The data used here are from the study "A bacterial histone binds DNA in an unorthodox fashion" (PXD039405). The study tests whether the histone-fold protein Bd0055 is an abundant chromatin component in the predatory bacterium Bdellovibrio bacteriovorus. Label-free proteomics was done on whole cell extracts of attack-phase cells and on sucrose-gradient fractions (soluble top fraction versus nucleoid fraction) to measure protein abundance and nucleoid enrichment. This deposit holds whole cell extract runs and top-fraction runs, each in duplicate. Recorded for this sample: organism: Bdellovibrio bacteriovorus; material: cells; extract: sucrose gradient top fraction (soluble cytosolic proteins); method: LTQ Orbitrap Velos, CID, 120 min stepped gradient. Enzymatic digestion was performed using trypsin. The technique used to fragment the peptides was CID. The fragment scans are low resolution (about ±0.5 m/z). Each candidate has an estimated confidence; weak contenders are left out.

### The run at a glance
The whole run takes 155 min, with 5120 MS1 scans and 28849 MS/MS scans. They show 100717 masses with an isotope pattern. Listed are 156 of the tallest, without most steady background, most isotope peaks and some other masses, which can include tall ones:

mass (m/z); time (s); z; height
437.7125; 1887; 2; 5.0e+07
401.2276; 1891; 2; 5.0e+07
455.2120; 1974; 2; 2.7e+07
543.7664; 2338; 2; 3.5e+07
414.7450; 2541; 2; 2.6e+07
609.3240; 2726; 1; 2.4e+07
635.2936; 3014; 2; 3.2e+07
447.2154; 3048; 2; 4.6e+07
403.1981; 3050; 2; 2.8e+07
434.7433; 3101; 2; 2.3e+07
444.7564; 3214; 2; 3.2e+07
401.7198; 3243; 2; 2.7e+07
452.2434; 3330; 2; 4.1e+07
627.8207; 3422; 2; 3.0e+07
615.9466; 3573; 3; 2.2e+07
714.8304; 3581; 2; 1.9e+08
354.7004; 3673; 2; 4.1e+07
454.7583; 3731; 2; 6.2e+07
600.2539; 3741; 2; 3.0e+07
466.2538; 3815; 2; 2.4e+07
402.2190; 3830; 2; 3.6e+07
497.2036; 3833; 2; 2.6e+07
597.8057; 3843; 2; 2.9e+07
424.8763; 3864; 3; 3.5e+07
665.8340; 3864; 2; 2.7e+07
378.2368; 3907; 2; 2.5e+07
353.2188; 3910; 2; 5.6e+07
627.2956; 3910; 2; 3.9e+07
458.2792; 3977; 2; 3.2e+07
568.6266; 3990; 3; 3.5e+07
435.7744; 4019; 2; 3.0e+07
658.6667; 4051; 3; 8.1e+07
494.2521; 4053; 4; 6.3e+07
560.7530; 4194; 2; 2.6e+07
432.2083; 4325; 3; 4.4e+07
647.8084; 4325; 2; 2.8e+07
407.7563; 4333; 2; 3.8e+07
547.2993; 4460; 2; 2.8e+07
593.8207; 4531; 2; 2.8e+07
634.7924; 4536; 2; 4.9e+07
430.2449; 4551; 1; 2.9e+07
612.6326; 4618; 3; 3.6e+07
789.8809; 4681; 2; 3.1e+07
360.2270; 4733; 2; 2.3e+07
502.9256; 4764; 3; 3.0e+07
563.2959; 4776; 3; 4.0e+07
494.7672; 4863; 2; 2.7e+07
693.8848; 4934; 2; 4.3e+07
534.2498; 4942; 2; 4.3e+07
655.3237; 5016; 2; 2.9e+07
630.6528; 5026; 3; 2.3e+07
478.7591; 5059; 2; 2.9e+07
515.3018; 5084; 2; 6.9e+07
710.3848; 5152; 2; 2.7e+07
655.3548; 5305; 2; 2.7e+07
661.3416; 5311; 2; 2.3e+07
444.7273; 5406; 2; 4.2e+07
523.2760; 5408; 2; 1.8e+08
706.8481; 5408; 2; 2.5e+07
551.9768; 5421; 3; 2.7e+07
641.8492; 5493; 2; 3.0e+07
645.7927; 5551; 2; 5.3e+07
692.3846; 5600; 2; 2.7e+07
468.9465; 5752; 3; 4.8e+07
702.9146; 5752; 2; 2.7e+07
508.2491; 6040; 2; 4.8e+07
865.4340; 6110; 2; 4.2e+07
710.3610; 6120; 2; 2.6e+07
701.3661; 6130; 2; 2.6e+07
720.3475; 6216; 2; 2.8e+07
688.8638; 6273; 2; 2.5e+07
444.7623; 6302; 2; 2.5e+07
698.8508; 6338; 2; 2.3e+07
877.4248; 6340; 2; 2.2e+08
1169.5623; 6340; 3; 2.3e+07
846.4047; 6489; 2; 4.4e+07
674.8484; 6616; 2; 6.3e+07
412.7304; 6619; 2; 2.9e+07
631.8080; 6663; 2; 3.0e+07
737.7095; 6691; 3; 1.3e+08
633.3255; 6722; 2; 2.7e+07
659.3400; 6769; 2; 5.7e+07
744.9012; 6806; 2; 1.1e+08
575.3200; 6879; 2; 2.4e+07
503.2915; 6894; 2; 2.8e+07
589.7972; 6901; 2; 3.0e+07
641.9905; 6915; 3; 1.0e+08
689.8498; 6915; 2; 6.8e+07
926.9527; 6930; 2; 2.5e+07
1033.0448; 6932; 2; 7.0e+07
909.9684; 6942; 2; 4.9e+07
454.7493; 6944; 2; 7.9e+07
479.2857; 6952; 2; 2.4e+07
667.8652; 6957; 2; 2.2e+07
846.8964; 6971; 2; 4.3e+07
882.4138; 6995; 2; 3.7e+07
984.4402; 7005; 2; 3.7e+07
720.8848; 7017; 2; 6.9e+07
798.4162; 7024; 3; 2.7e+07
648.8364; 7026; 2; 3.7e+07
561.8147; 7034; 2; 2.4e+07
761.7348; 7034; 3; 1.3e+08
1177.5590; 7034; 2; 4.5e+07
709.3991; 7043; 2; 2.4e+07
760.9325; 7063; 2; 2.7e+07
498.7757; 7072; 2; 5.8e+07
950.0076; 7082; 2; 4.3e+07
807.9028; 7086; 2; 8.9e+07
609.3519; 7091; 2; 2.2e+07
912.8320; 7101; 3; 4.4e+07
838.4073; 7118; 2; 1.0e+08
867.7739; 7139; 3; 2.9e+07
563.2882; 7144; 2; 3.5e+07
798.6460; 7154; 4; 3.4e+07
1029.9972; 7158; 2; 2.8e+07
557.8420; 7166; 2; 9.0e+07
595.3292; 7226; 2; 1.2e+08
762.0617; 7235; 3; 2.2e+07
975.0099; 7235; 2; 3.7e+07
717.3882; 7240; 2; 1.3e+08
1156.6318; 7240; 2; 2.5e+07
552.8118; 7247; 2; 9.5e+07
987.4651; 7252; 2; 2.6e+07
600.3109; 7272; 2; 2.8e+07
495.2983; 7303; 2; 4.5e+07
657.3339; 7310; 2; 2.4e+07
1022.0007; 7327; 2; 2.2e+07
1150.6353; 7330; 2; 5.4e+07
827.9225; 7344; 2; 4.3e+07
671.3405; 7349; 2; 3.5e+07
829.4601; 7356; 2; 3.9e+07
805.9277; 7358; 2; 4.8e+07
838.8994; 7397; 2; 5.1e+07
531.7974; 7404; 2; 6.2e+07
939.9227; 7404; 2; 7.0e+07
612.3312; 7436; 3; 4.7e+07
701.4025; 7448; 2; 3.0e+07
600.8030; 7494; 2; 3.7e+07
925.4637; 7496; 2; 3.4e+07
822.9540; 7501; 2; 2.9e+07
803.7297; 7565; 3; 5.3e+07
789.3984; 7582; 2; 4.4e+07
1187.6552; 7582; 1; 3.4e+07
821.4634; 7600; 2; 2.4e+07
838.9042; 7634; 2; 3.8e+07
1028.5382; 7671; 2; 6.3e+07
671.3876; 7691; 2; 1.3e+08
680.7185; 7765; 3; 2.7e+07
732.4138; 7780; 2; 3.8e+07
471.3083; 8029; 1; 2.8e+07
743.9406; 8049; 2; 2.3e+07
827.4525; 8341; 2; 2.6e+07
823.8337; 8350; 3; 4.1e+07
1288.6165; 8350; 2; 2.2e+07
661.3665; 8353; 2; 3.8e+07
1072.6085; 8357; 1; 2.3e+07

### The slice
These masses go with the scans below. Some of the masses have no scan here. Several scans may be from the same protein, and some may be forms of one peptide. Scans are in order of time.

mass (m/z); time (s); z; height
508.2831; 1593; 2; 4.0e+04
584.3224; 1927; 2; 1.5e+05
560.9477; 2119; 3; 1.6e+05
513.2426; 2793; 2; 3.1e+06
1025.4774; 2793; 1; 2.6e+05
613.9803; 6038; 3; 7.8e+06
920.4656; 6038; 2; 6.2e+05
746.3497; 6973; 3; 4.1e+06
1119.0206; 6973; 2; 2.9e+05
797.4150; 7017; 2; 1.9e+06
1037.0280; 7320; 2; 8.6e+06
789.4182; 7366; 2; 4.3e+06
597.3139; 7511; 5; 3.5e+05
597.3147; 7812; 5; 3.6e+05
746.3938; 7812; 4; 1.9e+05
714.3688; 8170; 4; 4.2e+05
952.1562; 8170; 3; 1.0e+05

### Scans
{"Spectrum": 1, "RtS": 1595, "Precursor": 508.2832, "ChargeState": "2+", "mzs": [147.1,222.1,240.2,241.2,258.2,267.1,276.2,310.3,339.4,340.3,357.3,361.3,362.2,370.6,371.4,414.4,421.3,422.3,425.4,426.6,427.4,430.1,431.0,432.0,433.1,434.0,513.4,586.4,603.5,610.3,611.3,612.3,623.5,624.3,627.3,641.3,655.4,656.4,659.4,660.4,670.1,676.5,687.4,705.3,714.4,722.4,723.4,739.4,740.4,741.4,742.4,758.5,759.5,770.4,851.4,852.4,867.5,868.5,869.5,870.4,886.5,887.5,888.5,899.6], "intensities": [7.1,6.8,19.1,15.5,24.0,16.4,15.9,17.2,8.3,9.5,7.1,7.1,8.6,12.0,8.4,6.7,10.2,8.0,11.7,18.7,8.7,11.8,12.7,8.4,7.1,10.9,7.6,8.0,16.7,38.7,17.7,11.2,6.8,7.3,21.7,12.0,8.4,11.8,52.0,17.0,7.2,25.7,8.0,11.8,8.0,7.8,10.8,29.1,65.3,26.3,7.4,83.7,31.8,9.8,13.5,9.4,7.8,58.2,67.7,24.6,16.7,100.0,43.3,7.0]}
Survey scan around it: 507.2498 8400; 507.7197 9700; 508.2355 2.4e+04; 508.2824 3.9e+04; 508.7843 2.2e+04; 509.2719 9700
Likeliest peptide: KEVFVHEK
Estimated probability: 99%
Protein: diguanylate cyclase (Bd1434, Q6MN29)
Identified fragments: 147.1: y1+, 240.2: b2-H2O+, 258.2: b2+, 276.2: y2+, 340.3: b3-NH3+, 357.3: b3+, 586.4: b5-NH3+, 603.5: b5+, 659.4: y5+, 660.4: y5+ 13C, 722.4: b6-H2O+, 723.4: b6-NH3+, 740.4: b6+, 758.5: y6+, 759.5: y6+ 13C, 851.4: b7-H2O+, 869.5: b7+, 870.4: b7+ 13C, 887.5: y7+, 888.5: y7+ 13C

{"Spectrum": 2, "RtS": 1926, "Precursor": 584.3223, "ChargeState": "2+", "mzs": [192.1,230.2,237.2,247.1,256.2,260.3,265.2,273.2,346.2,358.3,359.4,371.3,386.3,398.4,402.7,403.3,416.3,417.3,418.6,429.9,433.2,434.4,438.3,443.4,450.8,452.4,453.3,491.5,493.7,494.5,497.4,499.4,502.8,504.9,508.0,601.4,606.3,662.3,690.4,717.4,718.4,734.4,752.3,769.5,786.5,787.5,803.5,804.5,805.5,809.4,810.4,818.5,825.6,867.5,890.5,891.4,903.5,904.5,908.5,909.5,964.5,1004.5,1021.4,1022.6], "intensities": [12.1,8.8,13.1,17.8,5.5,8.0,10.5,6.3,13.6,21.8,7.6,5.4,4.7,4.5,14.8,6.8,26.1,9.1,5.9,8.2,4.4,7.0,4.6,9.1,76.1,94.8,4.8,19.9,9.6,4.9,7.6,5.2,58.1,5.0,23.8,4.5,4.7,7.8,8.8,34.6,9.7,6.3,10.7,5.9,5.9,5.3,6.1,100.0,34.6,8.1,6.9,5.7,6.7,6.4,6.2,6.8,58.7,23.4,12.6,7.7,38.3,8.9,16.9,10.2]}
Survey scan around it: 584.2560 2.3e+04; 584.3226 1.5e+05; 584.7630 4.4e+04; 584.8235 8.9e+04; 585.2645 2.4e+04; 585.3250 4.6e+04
Likeliest peptide: YTVSK[Carbamidomethyl]GSQIK
Estimated probability: 70%
Protein: diguanylate cyclase (Bd1434, Q6MN29), if the peptide is right
Identified fragments: 237.2: a2+, 247.1: b2-H2O+, 260.3: y2+, 265.2: b2+, 346.2: b3-H2O+, 371.3: y3-NH3+, 402.7: y7++, 433.2: b4-H2O+, 443.4: y8-H2O++, 452.4: y8++, 502.8: y9++, 717.4: y6+, 718.4: y6+ 13C, 786.5: y7-H2O+, 804.5: y7+, 805.5: y7+ 13C, 890.5: b8-H2O+, 891.4: b8-NH3+, 903.5: y8+, 904.5: y8+ 13C, 908.5: b8+, 909.5: b8+ 13C, 1004.5: y9+ or b9-NH3+, 1021.4: b9+, 1022.6: b9+ 13C

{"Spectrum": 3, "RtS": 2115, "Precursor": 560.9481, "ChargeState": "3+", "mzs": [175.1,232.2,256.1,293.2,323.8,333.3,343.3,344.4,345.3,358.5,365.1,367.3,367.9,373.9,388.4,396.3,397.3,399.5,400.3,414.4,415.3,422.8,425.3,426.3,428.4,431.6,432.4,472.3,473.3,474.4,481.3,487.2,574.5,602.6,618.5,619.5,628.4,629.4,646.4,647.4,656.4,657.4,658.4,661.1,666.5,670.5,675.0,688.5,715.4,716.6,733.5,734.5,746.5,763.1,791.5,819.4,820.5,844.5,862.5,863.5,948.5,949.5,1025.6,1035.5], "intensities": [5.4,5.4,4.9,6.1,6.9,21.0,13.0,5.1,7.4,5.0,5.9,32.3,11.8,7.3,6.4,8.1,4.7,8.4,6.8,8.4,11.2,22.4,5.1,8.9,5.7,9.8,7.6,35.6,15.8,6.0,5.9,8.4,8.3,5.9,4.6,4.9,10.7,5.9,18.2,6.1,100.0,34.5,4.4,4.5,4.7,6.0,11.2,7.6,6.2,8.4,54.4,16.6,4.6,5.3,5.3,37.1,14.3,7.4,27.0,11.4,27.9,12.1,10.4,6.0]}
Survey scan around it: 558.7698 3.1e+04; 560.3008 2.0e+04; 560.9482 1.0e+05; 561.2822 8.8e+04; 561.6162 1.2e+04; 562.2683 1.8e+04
Likeliest peptide: RADEALYESK[Carbamidomethyl]QTGR
Estimated probability: 75%
Protein: diguanylate cyclase (Bd1434, Q6MN29), if the peptide is right
Identified fragments: 175.1: y1+, 232.2: y2+, 323.8: y5++, 333.3: y3+, 343.3: b3+, 367.3: y6++, 422.8: y7-H2O++, 431.6: y7++, 472.3: b4+, 628.4: y5-H2O+ or a6+, 646.4: y5+, 647.4: y5+ 13C, 656.4: b6+, 657.4: b6+ 13C, 675.0: b11++, 715.4: y6-H2O+, 716.6: b12-H2O++, 733.5: y6+, 734.5: y6+ 13C, 763.1: y13++, 819.4: b7+, 820.5: b7+ 13C, 862.5: y7+, 863.5: y7+ 13C, 948.5: b8+, 949.5: b8+ 13C, 1025.6: y8+, 1035.5: b9+

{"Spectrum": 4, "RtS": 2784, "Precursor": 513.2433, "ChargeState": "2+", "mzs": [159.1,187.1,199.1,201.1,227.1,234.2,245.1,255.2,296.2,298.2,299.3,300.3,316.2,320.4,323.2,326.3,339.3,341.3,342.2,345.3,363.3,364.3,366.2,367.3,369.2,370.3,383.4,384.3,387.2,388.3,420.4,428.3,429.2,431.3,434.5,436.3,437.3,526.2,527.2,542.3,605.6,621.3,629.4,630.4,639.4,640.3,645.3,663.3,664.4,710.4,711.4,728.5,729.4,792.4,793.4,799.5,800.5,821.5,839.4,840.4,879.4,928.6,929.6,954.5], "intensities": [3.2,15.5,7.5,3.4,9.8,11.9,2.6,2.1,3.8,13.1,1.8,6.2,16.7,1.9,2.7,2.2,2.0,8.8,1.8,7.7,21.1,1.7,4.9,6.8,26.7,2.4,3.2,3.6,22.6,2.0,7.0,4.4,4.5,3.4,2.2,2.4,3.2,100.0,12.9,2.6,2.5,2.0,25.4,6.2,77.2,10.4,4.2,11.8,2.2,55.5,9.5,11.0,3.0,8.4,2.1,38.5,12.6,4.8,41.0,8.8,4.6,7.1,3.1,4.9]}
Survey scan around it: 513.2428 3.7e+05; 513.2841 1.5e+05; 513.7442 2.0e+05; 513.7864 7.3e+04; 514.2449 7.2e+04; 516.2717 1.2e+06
Likeliest peptide: ADEALYESK
Estimated probability: 99%
Protein: diguanylate cyclase (Bd1434, Q6MN29)
Identified fragments: 159.1: a2+, 187.1: b2+, 234.2: y2+, 298.2: b3-H2O+, 316.2: b3+, 345.3: y3-H2O+, 363.3: y3+, 364.3: y3+ 13C, 369.2: b4-H2O+, 370.3: b4-H2O+ 13C, 387.2: b4+, 388.3: b4+ 13C, 526.2: y4+, 527.2: y4+ 13C, 621.3: y5-H2O+, 639.4: y5+, 640.3: y5+ 13C, 645.3: b6-H2O+, 663.3: b6+, 664.4: b6+ 13C, 710.4: y6+, 711.4: y6+ 13C, 792.4: b7+, 793.4: b7+ 13C, 821.5: y7-H2O+, 839.4: y7+, 840.4: y7+ 13C, 879.4: b8+, 954.5: y8+

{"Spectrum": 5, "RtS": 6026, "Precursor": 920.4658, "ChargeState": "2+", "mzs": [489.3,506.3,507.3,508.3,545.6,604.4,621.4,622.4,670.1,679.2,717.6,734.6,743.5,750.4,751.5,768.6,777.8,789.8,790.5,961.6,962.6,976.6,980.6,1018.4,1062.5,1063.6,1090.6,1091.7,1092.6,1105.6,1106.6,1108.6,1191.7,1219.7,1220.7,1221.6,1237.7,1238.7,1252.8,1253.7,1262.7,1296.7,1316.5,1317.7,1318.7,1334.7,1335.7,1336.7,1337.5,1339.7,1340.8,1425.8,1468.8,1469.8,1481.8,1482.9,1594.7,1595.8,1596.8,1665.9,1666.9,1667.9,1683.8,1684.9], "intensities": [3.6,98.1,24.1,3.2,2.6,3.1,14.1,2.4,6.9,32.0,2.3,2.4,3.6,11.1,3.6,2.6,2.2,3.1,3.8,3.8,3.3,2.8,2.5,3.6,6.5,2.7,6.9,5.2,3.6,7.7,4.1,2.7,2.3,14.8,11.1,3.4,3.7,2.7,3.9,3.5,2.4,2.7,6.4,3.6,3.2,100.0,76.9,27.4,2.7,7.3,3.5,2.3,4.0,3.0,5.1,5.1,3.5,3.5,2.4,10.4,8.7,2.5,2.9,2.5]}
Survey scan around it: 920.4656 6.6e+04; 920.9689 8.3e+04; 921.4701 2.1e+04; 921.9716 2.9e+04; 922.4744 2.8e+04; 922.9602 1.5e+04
Likeliest peptide: LIQESFSREEDFIAR
Estimated probability: 70%
Other candidates: LLQESFSREEDFIAR (30%)
Protein: diguanylate cyclase (Bd1434, Q6MN29)
Identified fragments under the best match: 489.3: y4-NH3+, 506.3: y4+, 507.3: y4+ 13C, 604.4: y5-NH3+, 621.4: y5+, 622.4: y5+ 13C, 679.2: y11++, 743.5: y12++, 750.4: y6+, 751.5: y6+ 13C, 961.6: b8+, 1090.6: b9+, 1091.7: b9+ 13C, 1105.6: y9-NH3+, 1106.6: y9-NH3+ 13C, 1191.7: a10+, 1219.7: b10+, 1220.7: b10+ 13C, 1334.7: b11+, 1335.7: b11+ 13C, 1339.7: y11-NH3+, 1340.8: y11-NH3+ 13C, 1468.8: y12-NH3+, 1469.8: y12-NH3+ 13C, 1481.8: b12+, 1482.9: b12+ 13C, 1594.7: b13+, 1665.9: b14+, 1666.9: b14+ 13C

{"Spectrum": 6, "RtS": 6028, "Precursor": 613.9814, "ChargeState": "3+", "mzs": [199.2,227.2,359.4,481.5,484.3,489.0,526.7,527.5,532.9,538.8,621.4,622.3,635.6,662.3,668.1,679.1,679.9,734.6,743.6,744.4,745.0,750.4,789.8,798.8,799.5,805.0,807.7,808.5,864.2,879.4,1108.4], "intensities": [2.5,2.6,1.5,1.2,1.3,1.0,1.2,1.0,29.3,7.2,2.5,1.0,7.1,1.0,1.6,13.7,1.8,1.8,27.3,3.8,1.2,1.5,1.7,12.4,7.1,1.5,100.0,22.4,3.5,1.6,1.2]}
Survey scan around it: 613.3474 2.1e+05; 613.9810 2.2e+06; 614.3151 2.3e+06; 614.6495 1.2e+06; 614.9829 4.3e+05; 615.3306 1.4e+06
Likeliest peptide: LIQESFSREEDFIAR
Estimated probability: 70%
Other candidates: LLQESFSREEDFIAR (30%)
Protein: diguanylate cyclase (Bd1434, Q6MN29)
Identified fragments under the best match: 199.2: a2+, 227.2: b2+, 484.3: b4+, 532.9: y13-H2O+++, 538.8: y13+++, 621.4: y5+, 622.3: y5+ 13C, 635.6: y10++, 679.1: y11++, 743.6: y12++, 750.4: y6+, 798.8: y13-H2O++ or y13-NH3++, 807.7: y13++, 864.2: y14++

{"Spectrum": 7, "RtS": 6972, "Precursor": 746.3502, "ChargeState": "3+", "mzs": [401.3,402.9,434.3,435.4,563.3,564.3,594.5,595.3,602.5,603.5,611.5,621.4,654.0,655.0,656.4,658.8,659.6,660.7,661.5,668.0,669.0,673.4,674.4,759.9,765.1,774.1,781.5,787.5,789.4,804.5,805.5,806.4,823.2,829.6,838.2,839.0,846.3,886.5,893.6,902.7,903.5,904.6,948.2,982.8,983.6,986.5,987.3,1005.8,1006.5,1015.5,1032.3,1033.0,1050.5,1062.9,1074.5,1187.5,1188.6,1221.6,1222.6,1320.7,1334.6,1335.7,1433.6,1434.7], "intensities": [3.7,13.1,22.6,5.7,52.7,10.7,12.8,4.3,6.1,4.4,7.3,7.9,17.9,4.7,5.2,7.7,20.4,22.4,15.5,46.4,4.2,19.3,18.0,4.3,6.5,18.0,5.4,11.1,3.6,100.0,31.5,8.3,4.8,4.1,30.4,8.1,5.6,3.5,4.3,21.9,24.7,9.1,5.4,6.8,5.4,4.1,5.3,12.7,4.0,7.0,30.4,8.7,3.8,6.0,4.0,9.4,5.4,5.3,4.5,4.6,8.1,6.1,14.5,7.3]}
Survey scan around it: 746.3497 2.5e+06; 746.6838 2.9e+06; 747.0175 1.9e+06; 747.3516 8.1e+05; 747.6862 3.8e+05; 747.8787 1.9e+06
Likeliest peptide: INDSYGHDIGDFVLQEC[Carbamidomethyl]VR
Estimated probability: 99%
Protein: diguanylate cyclase (Bd1434, Q6MN29)
Identified fragments: 402.9: y6++, 434.3: y3+, 435.4: y3+ 13C, 563.3: y4+, 564.3: y4+ 13C, 594.5: b11++, 659.6: y11-H2O++ or b12-NH3++, 668.0: b12++, 673.4: y5-H2O+, 774.1: b14++, 787.5: b7+, 804.5: y6+, 805.5: y6+ 13C, 823.2: y14++, 838.2: b15++, 893.6: b16-H2O++, 902.7: b16++, 903.5: y7+, 948.2: y16++, 1005.8: y17++, 1015.5: b9+, 1032.3: b18++, 1050.5: y8+, 1187.5: b11+, 1188.6: b11+ 13C, 1334.6: b12+, 1433.6: b13+, 1434.7: b13+ 13C

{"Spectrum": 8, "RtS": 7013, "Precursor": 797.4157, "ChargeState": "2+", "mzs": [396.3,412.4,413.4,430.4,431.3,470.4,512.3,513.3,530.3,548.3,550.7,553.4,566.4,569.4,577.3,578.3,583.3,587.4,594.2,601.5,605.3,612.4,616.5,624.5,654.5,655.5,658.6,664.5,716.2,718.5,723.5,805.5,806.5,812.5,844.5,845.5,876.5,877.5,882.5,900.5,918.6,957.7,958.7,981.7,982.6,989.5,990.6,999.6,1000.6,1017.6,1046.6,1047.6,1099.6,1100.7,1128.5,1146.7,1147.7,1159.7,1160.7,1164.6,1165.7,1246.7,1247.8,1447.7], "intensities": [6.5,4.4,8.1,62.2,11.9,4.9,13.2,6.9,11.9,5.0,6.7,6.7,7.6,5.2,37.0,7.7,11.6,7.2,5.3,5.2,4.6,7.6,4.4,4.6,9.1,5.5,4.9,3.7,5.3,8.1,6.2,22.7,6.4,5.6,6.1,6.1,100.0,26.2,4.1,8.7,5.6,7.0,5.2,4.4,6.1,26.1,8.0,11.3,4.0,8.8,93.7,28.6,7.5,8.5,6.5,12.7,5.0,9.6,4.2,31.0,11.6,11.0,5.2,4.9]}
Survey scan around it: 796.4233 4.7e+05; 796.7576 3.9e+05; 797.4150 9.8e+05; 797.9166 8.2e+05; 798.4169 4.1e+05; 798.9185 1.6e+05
Likeliest peptide: FTVSLGIAEVM[Oxidation]PGEK
Estimated probability: 99%
Protein: diguanylate cyclase (Bd1434, Q6MN29)
Identified fragments: 413.4: y4-NH3+, 430.4: y4+, 431.3: y4+ 13C, 530.3: b5-H2O+, 548.3: b5+, 577.3: y5+, 578.3: y5+ 13C, 587.4: b6-H2O+, 605.3: b6+, 718.5: b7+, 805.5: y7+, 806.5: y7+ 13C, 876.5: y8+, 877.5: y8+ 13C, 900.5: b9-H2O+, 918.6: b9+, 989.5: y9+, 990.6: y9+ 13C, 999.6: b10-H2O+, 1000.6: b10-H2O+ 13C, 1017.6: b10+, 1046.6: y10+, 1047.6: y10+ 13C, 1146.7: b11-H2O+, 1147.7: b11-H2O+ 13C, 1159.7: y11+, 1160.7: y11+ 13C, 1164.6: b11+, 1165.7: b11+ 13C, 1246.7: y12+, 1247.8: y12+ 13C, 1447.7: b14+

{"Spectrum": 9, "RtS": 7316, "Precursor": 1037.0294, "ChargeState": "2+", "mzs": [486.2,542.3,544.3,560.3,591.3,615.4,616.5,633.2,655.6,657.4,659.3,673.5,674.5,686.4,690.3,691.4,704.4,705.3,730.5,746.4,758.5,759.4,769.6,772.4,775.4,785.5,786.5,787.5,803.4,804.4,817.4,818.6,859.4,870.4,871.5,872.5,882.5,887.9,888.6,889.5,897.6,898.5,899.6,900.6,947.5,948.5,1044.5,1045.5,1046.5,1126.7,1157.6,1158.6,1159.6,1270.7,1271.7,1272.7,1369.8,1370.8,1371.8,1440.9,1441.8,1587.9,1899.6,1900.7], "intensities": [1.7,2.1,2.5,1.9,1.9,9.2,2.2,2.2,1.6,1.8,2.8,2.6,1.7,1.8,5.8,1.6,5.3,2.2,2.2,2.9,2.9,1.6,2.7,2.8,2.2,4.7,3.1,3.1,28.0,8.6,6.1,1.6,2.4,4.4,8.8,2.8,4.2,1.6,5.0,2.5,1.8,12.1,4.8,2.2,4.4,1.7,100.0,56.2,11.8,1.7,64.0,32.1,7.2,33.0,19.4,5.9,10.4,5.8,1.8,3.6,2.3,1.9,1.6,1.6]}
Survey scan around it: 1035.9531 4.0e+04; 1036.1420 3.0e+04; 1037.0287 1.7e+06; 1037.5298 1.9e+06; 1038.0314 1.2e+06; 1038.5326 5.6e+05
Likeliest peptide: LGGEEFAVILPGC[Carbamidomethyl]DAQAAVR
Estimated probability: 99%
Protein: diguanylate cyclase (Bd1434, Q6MN29)
Identified fragments: 544.3: y5+, 615.4: y6+, 616.5: y6+ 13C, 633.2: b6+, 704.4: b7+, 705.3: b7+ 13C, 730.5: y7+, 775.4: a8+, 803.4: b8+, 804.4: b8+ 13C, 888.6: a9+, 898.5: b9-H2O+, 899.6: b9-H2O+ 13C, 947.5: y9+, 948.5: y9+ 13C, 1044.5: y10+, 1045.5: y10+ 13C, 1126.7: b11+, 1157.6: y11+, 1158.6: y11+ 13C, 1270.7: y12+, 1271.7: y12+ 13C, 1369.8: y13+, 1370.8: y13+ 13C, 1440.9: y14+, 1441.8: y14+ 13C

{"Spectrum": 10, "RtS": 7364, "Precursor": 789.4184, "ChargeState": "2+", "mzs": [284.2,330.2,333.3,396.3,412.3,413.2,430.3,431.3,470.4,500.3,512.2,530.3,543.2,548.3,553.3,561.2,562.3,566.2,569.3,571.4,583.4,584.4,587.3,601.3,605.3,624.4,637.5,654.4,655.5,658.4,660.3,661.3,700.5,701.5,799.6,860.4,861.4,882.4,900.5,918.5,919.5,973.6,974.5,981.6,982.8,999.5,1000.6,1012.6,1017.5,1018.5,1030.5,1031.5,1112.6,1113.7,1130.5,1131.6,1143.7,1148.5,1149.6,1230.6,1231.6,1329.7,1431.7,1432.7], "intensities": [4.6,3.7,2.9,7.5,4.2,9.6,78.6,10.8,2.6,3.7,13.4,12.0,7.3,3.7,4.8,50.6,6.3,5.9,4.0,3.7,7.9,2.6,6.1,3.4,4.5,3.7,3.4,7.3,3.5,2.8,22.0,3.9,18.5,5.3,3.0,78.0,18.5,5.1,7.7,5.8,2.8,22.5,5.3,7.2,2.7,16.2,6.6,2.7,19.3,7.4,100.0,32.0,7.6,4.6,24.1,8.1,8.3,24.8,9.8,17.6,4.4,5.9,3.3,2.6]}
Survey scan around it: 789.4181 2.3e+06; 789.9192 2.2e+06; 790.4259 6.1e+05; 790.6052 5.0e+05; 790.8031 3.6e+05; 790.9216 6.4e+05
Relative to scan 8, this peptide measures about 15.99 Da lighter. The peaks in common include scan 8's b5+, b6+, b9+, b10+ and y4+. Moved by the same mass: scan 8's b11+ to 1148.5, b14+ to 1431.7, y5+ to 561.2, y8+ to 860.4, y9+ to 973.6.
Likeliest peptide: FTVSLGIAEVMPGEK
Estimated probability: 99%
Protein: diguanylate cyclase (Bd1434, Q6MN29)
Identified fragments: 330.2: b3-H2O+, 412.3: y4-H2O+, 413.2: y4-NH3+, 430.3: y4+, 431.3: y4+ 13C, 530.3: b5-H2O+, 543.2: y5-H2O+, 548.3: b5+, 561.2: y5+, 562.3: y5+ 13C, 587.3: b6-H2O+, 605.3: b6+, 660.3: y6+, 661.3: y6+ 13C, 700.5: b7-H2O+, 701.5: b7-H2O+ 13C, 860.4: y8+, 861.4: y8+ 13C, 900.5: b9-H2O+, 918.5: b9+, 919.5: b9+ 13C, 973.6: y9+, 974.5: y9+ 13C, 999.5: b10-H2O+, 1000.6: b10-H2O+ 13C, 1012.6: y10-H2O+, 1017.5: b10+, 1018.5: b10+ 13C, 1030.5: y10+, 1031.5: y10+ 13C, 1130.5: b11-H2O+, 1131.6: b11-H2O+ 13C, 1143.7: y11+, 1148.5: b11+, 1149.6: b11+ 13C, 1230.6: y12+, 1231.6: y12+ 13C, 1329.7: y13+, 1431.7: b14+, 1432.7: b14+ 13C

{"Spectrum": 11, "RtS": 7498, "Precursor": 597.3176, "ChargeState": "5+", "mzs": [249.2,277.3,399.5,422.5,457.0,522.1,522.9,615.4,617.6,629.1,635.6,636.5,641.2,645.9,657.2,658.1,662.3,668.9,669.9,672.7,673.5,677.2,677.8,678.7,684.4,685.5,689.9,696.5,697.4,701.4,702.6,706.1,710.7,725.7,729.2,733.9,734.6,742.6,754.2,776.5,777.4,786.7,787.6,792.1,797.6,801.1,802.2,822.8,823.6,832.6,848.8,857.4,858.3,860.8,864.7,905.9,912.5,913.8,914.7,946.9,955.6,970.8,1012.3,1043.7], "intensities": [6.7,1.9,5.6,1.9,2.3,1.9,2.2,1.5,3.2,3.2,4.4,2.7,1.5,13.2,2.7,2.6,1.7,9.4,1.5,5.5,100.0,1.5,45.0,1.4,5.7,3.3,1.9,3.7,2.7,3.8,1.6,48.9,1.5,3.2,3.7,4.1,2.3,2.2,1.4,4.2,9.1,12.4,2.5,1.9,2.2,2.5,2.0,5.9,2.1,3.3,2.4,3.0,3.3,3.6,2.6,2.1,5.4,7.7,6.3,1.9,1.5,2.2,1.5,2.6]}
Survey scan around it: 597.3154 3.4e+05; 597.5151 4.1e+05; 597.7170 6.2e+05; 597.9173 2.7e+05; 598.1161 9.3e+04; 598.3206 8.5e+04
Likeliest peptide: YLQLHEIDKDPM[Oxidation]TLIIMDIDFFKK
Estimated probability: 98%
Protein: diguanylate cyclase (Bd1434, Q6MN29)
Identified fragments: 249.2: a2+, 684.4: y5+, 685.5: y5+ 13C, 742.6: y12++, 797.6: y6+, 801.1: b13++, 857.4: b14++, 864.7: y14++, 912.5: y7+

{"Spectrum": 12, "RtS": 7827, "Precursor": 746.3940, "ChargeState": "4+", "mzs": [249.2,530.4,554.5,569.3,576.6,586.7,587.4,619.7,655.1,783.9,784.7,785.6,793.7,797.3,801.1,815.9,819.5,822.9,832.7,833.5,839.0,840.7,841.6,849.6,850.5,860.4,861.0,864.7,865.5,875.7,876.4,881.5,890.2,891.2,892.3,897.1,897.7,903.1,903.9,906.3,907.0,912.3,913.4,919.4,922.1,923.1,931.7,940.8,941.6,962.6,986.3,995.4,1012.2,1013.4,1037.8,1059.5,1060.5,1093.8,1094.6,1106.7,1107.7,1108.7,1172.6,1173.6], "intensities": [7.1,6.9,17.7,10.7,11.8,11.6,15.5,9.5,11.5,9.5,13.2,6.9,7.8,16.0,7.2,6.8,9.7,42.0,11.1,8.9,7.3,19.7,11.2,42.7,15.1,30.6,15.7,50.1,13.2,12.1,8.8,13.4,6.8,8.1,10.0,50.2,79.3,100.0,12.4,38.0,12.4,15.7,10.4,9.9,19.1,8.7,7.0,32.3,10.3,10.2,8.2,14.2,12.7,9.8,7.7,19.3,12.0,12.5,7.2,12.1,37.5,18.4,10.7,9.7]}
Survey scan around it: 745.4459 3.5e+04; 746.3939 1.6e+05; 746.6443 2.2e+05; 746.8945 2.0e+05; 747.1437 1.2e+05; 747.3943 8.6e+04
The same neutral mass as scan 11, at another charge, but 5 min later. A modification may sit on another residue here, which would move the fragments between the two sites. The peaks in common include scan 11's y6+, y7+ and y14++.
Likeliest peptide: YLQLHEIDKDPMTLIIM[Oxidation]DIDFFKK
Estimated probability: 99%
Protein: diguanylate cyclase (Bd1434, Q6MN29)
Identified fragments: 249.2: a2+, 530.4: y8++, 569.3: y4+, 576.6: y14+++, 586.7: y9++, 655.1: b5+, 783.9: b13-H2O++, 797.3: y6+, 815.9: y13++, 849.6: b14++, 860.4: y21+++, 864.7: y14++, 903.1: y22+++, 906.3: b15++, 912.3: y7+, 913.4: y7+ 13C, 922.1: y15++, 940.8: y23+++, 962.6: b16++, 986.3: y16++, 995.4: b8-NH3+, 1012.2: b8+, 1013.4: b8+ 13C, 1059.5: y8+, 1060.5: y8+ 13C, 1093.8: b18++, 1172.6: y9+, 1173.6: y9+ 13C

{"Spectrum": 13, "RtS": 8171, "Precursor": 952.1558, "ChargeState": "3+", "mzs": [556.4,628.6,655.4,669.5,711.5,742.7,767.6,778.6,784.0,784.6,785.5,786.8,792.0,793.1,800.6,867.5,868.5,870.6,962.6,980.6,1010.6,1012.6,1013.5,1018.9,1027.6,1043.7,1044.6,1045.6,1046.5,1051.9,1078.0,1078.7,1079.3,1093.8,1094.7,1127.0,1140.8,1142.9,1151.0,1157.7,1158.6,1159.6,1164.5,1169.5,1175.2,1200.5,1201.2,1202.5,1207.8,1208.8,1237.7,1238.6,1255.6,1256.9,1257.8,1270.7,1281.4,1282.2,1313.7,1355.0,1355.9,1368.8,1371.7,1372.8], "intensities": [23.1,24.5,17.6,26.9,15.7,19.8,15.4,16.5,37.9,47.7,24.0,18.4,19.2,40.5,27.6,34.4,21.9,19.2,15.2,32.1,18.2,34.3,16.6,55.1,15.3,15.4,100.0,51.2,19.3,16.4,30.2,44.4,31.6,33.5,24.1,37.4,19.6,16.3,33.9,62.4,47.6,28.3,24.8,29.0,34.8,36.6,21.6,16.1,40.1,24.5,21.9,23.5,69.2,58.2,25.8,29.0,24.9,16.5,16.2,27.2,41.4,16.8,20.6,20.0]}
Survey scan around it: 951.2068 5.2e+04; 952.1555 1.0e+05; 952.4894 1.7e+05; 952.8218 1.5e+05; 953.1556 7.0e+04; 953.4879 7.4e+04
Relative to scan 12, the neutral mass is about 128.10 Da lighter. Shared peaks include scan 12's b5+, b8+, b16++ and b18++. Moved by the same mass, divided by the ion's charge: scan 12's y6+ to 669.5 (y5+ here), y9+ to 1044.6 (y8+ here), y14++ to 800.6 (y13++ here).
Likeliest peptide: YLQLHEIDKDPMTLIIM[Oxidation]DIDFFK
Estimated probability: 99%
Protein: diguanylate cyclase (Bd1434, Q6MN29)
Identified fragments: 556.4: y4+, 628.6: b10++, 655.4: b5+, 669.5: y5+, 742.7: b12++, 784.6: y6+ or b6+, 793.1: b13++, 800.6: y13++, 962.6: b16++, 1012.6: b8+, 1013.5: b8+ 13C, 1044.6: y8+, 1045.6: y8+ 13C, 1093.8: b18++, 1140.8: b9+, 1157.7: y9+, 1158.6: y9+ 13C, 1169.5: y19++, 1207.8: b20++, 1237.7: b10-H2O+, 1238.6: b10-NH3+, 1255.6: b10+, 1270.7: y10+, 1281.4: b21++, 1355.0: b22++, 1371.7: y11+, 1372.8: y11+ 13C

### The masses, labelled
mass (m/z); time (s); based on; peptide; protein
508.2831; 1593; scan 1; KEVFVHEK; diguanylate cyclase (Q6MN29)
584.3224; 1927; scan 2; YTVSK[Carbamidomethyl]GSQIK (uncertain); diguanylate cyclase (Q6MN29), if the peptide is right
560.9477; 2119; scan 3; RADEALYESK[Carbamidomethyl]QTGR (uncertain); diguanylate cyclase (Q6MN29), if the peptide is right
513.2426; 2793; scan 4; ADEALYESK; diguanylate cyclase (Q6MN29)
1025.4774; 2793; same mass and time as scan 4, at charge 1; ADEALYESK; diguanylate cyclase (Q6MN29)
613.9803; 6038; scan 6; LIQESFSREEDFIAR (I or L uncertain); diguanylate cyclase (Q6MN29)
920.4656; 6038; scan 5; LIQESFSREEDFIAR (I or L uncertain); diguanylate cyclase (Q6MN29)
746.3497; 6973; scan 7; INDSYGHDIGDFVLQEC[Carbamidomethyl]VR; diguanylate cyclase (Q6MN29)
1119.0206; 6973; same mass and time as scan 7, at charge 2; INDSYGHDIGDFVLQEC[Carbamidomethyl]VR; diguanylate cyclase (Q6MN29)
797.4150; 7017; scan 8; FTVSLGIAEVM[Oxidation]PGEK; diguanylate cyclase (Q6MN29)
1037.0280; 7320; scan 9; LGGEEFAVILPGC[Carbamidomethyl]DAQAAVR; diguanylate cyclase (Q6MN29)
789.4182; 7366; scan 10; FTVSLGIAEVMPGEK; diguanylate cyclase (Q6MN29)
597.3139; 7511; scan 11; YLQLHEIDKDPM[Oxidation]TLIIMDIDFFKK; diguanylate cyclase (Q6MN29)
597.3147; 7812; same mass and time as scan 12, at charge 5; YLQLHEIDKDPMTLIIM[Oxidation]DIDFFKK; diguanylate cyclase (Q6MN29)
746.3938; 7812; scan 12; YLQLHEIDKDPMTLIIM[Oxidation]DIDFFKK; diguanylate cyclase (Q6MN29)
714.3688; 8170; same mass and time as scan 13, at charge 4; YLQLHEIDKDPMTLIIM[Oxidation]DIDFFK; diguanylate cyclase (Q6MN29)
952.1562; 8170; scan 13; YLQLHEIDKDPMTLIIM[Oxidation]DIDFFK; diguanylate cyclase (Q6MN29)

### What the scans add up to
- Scans 1, 4, 5, 6, 7, 8, 9, 10, 11, 12 and 13: 8 peptides of diguanylate cyclase (Bd1434, Q6MN29). These scans cover residues 259-336, 347-354, 359-373 and 381-389 of its 408 residues. Scans 2 and 3 may belong here too.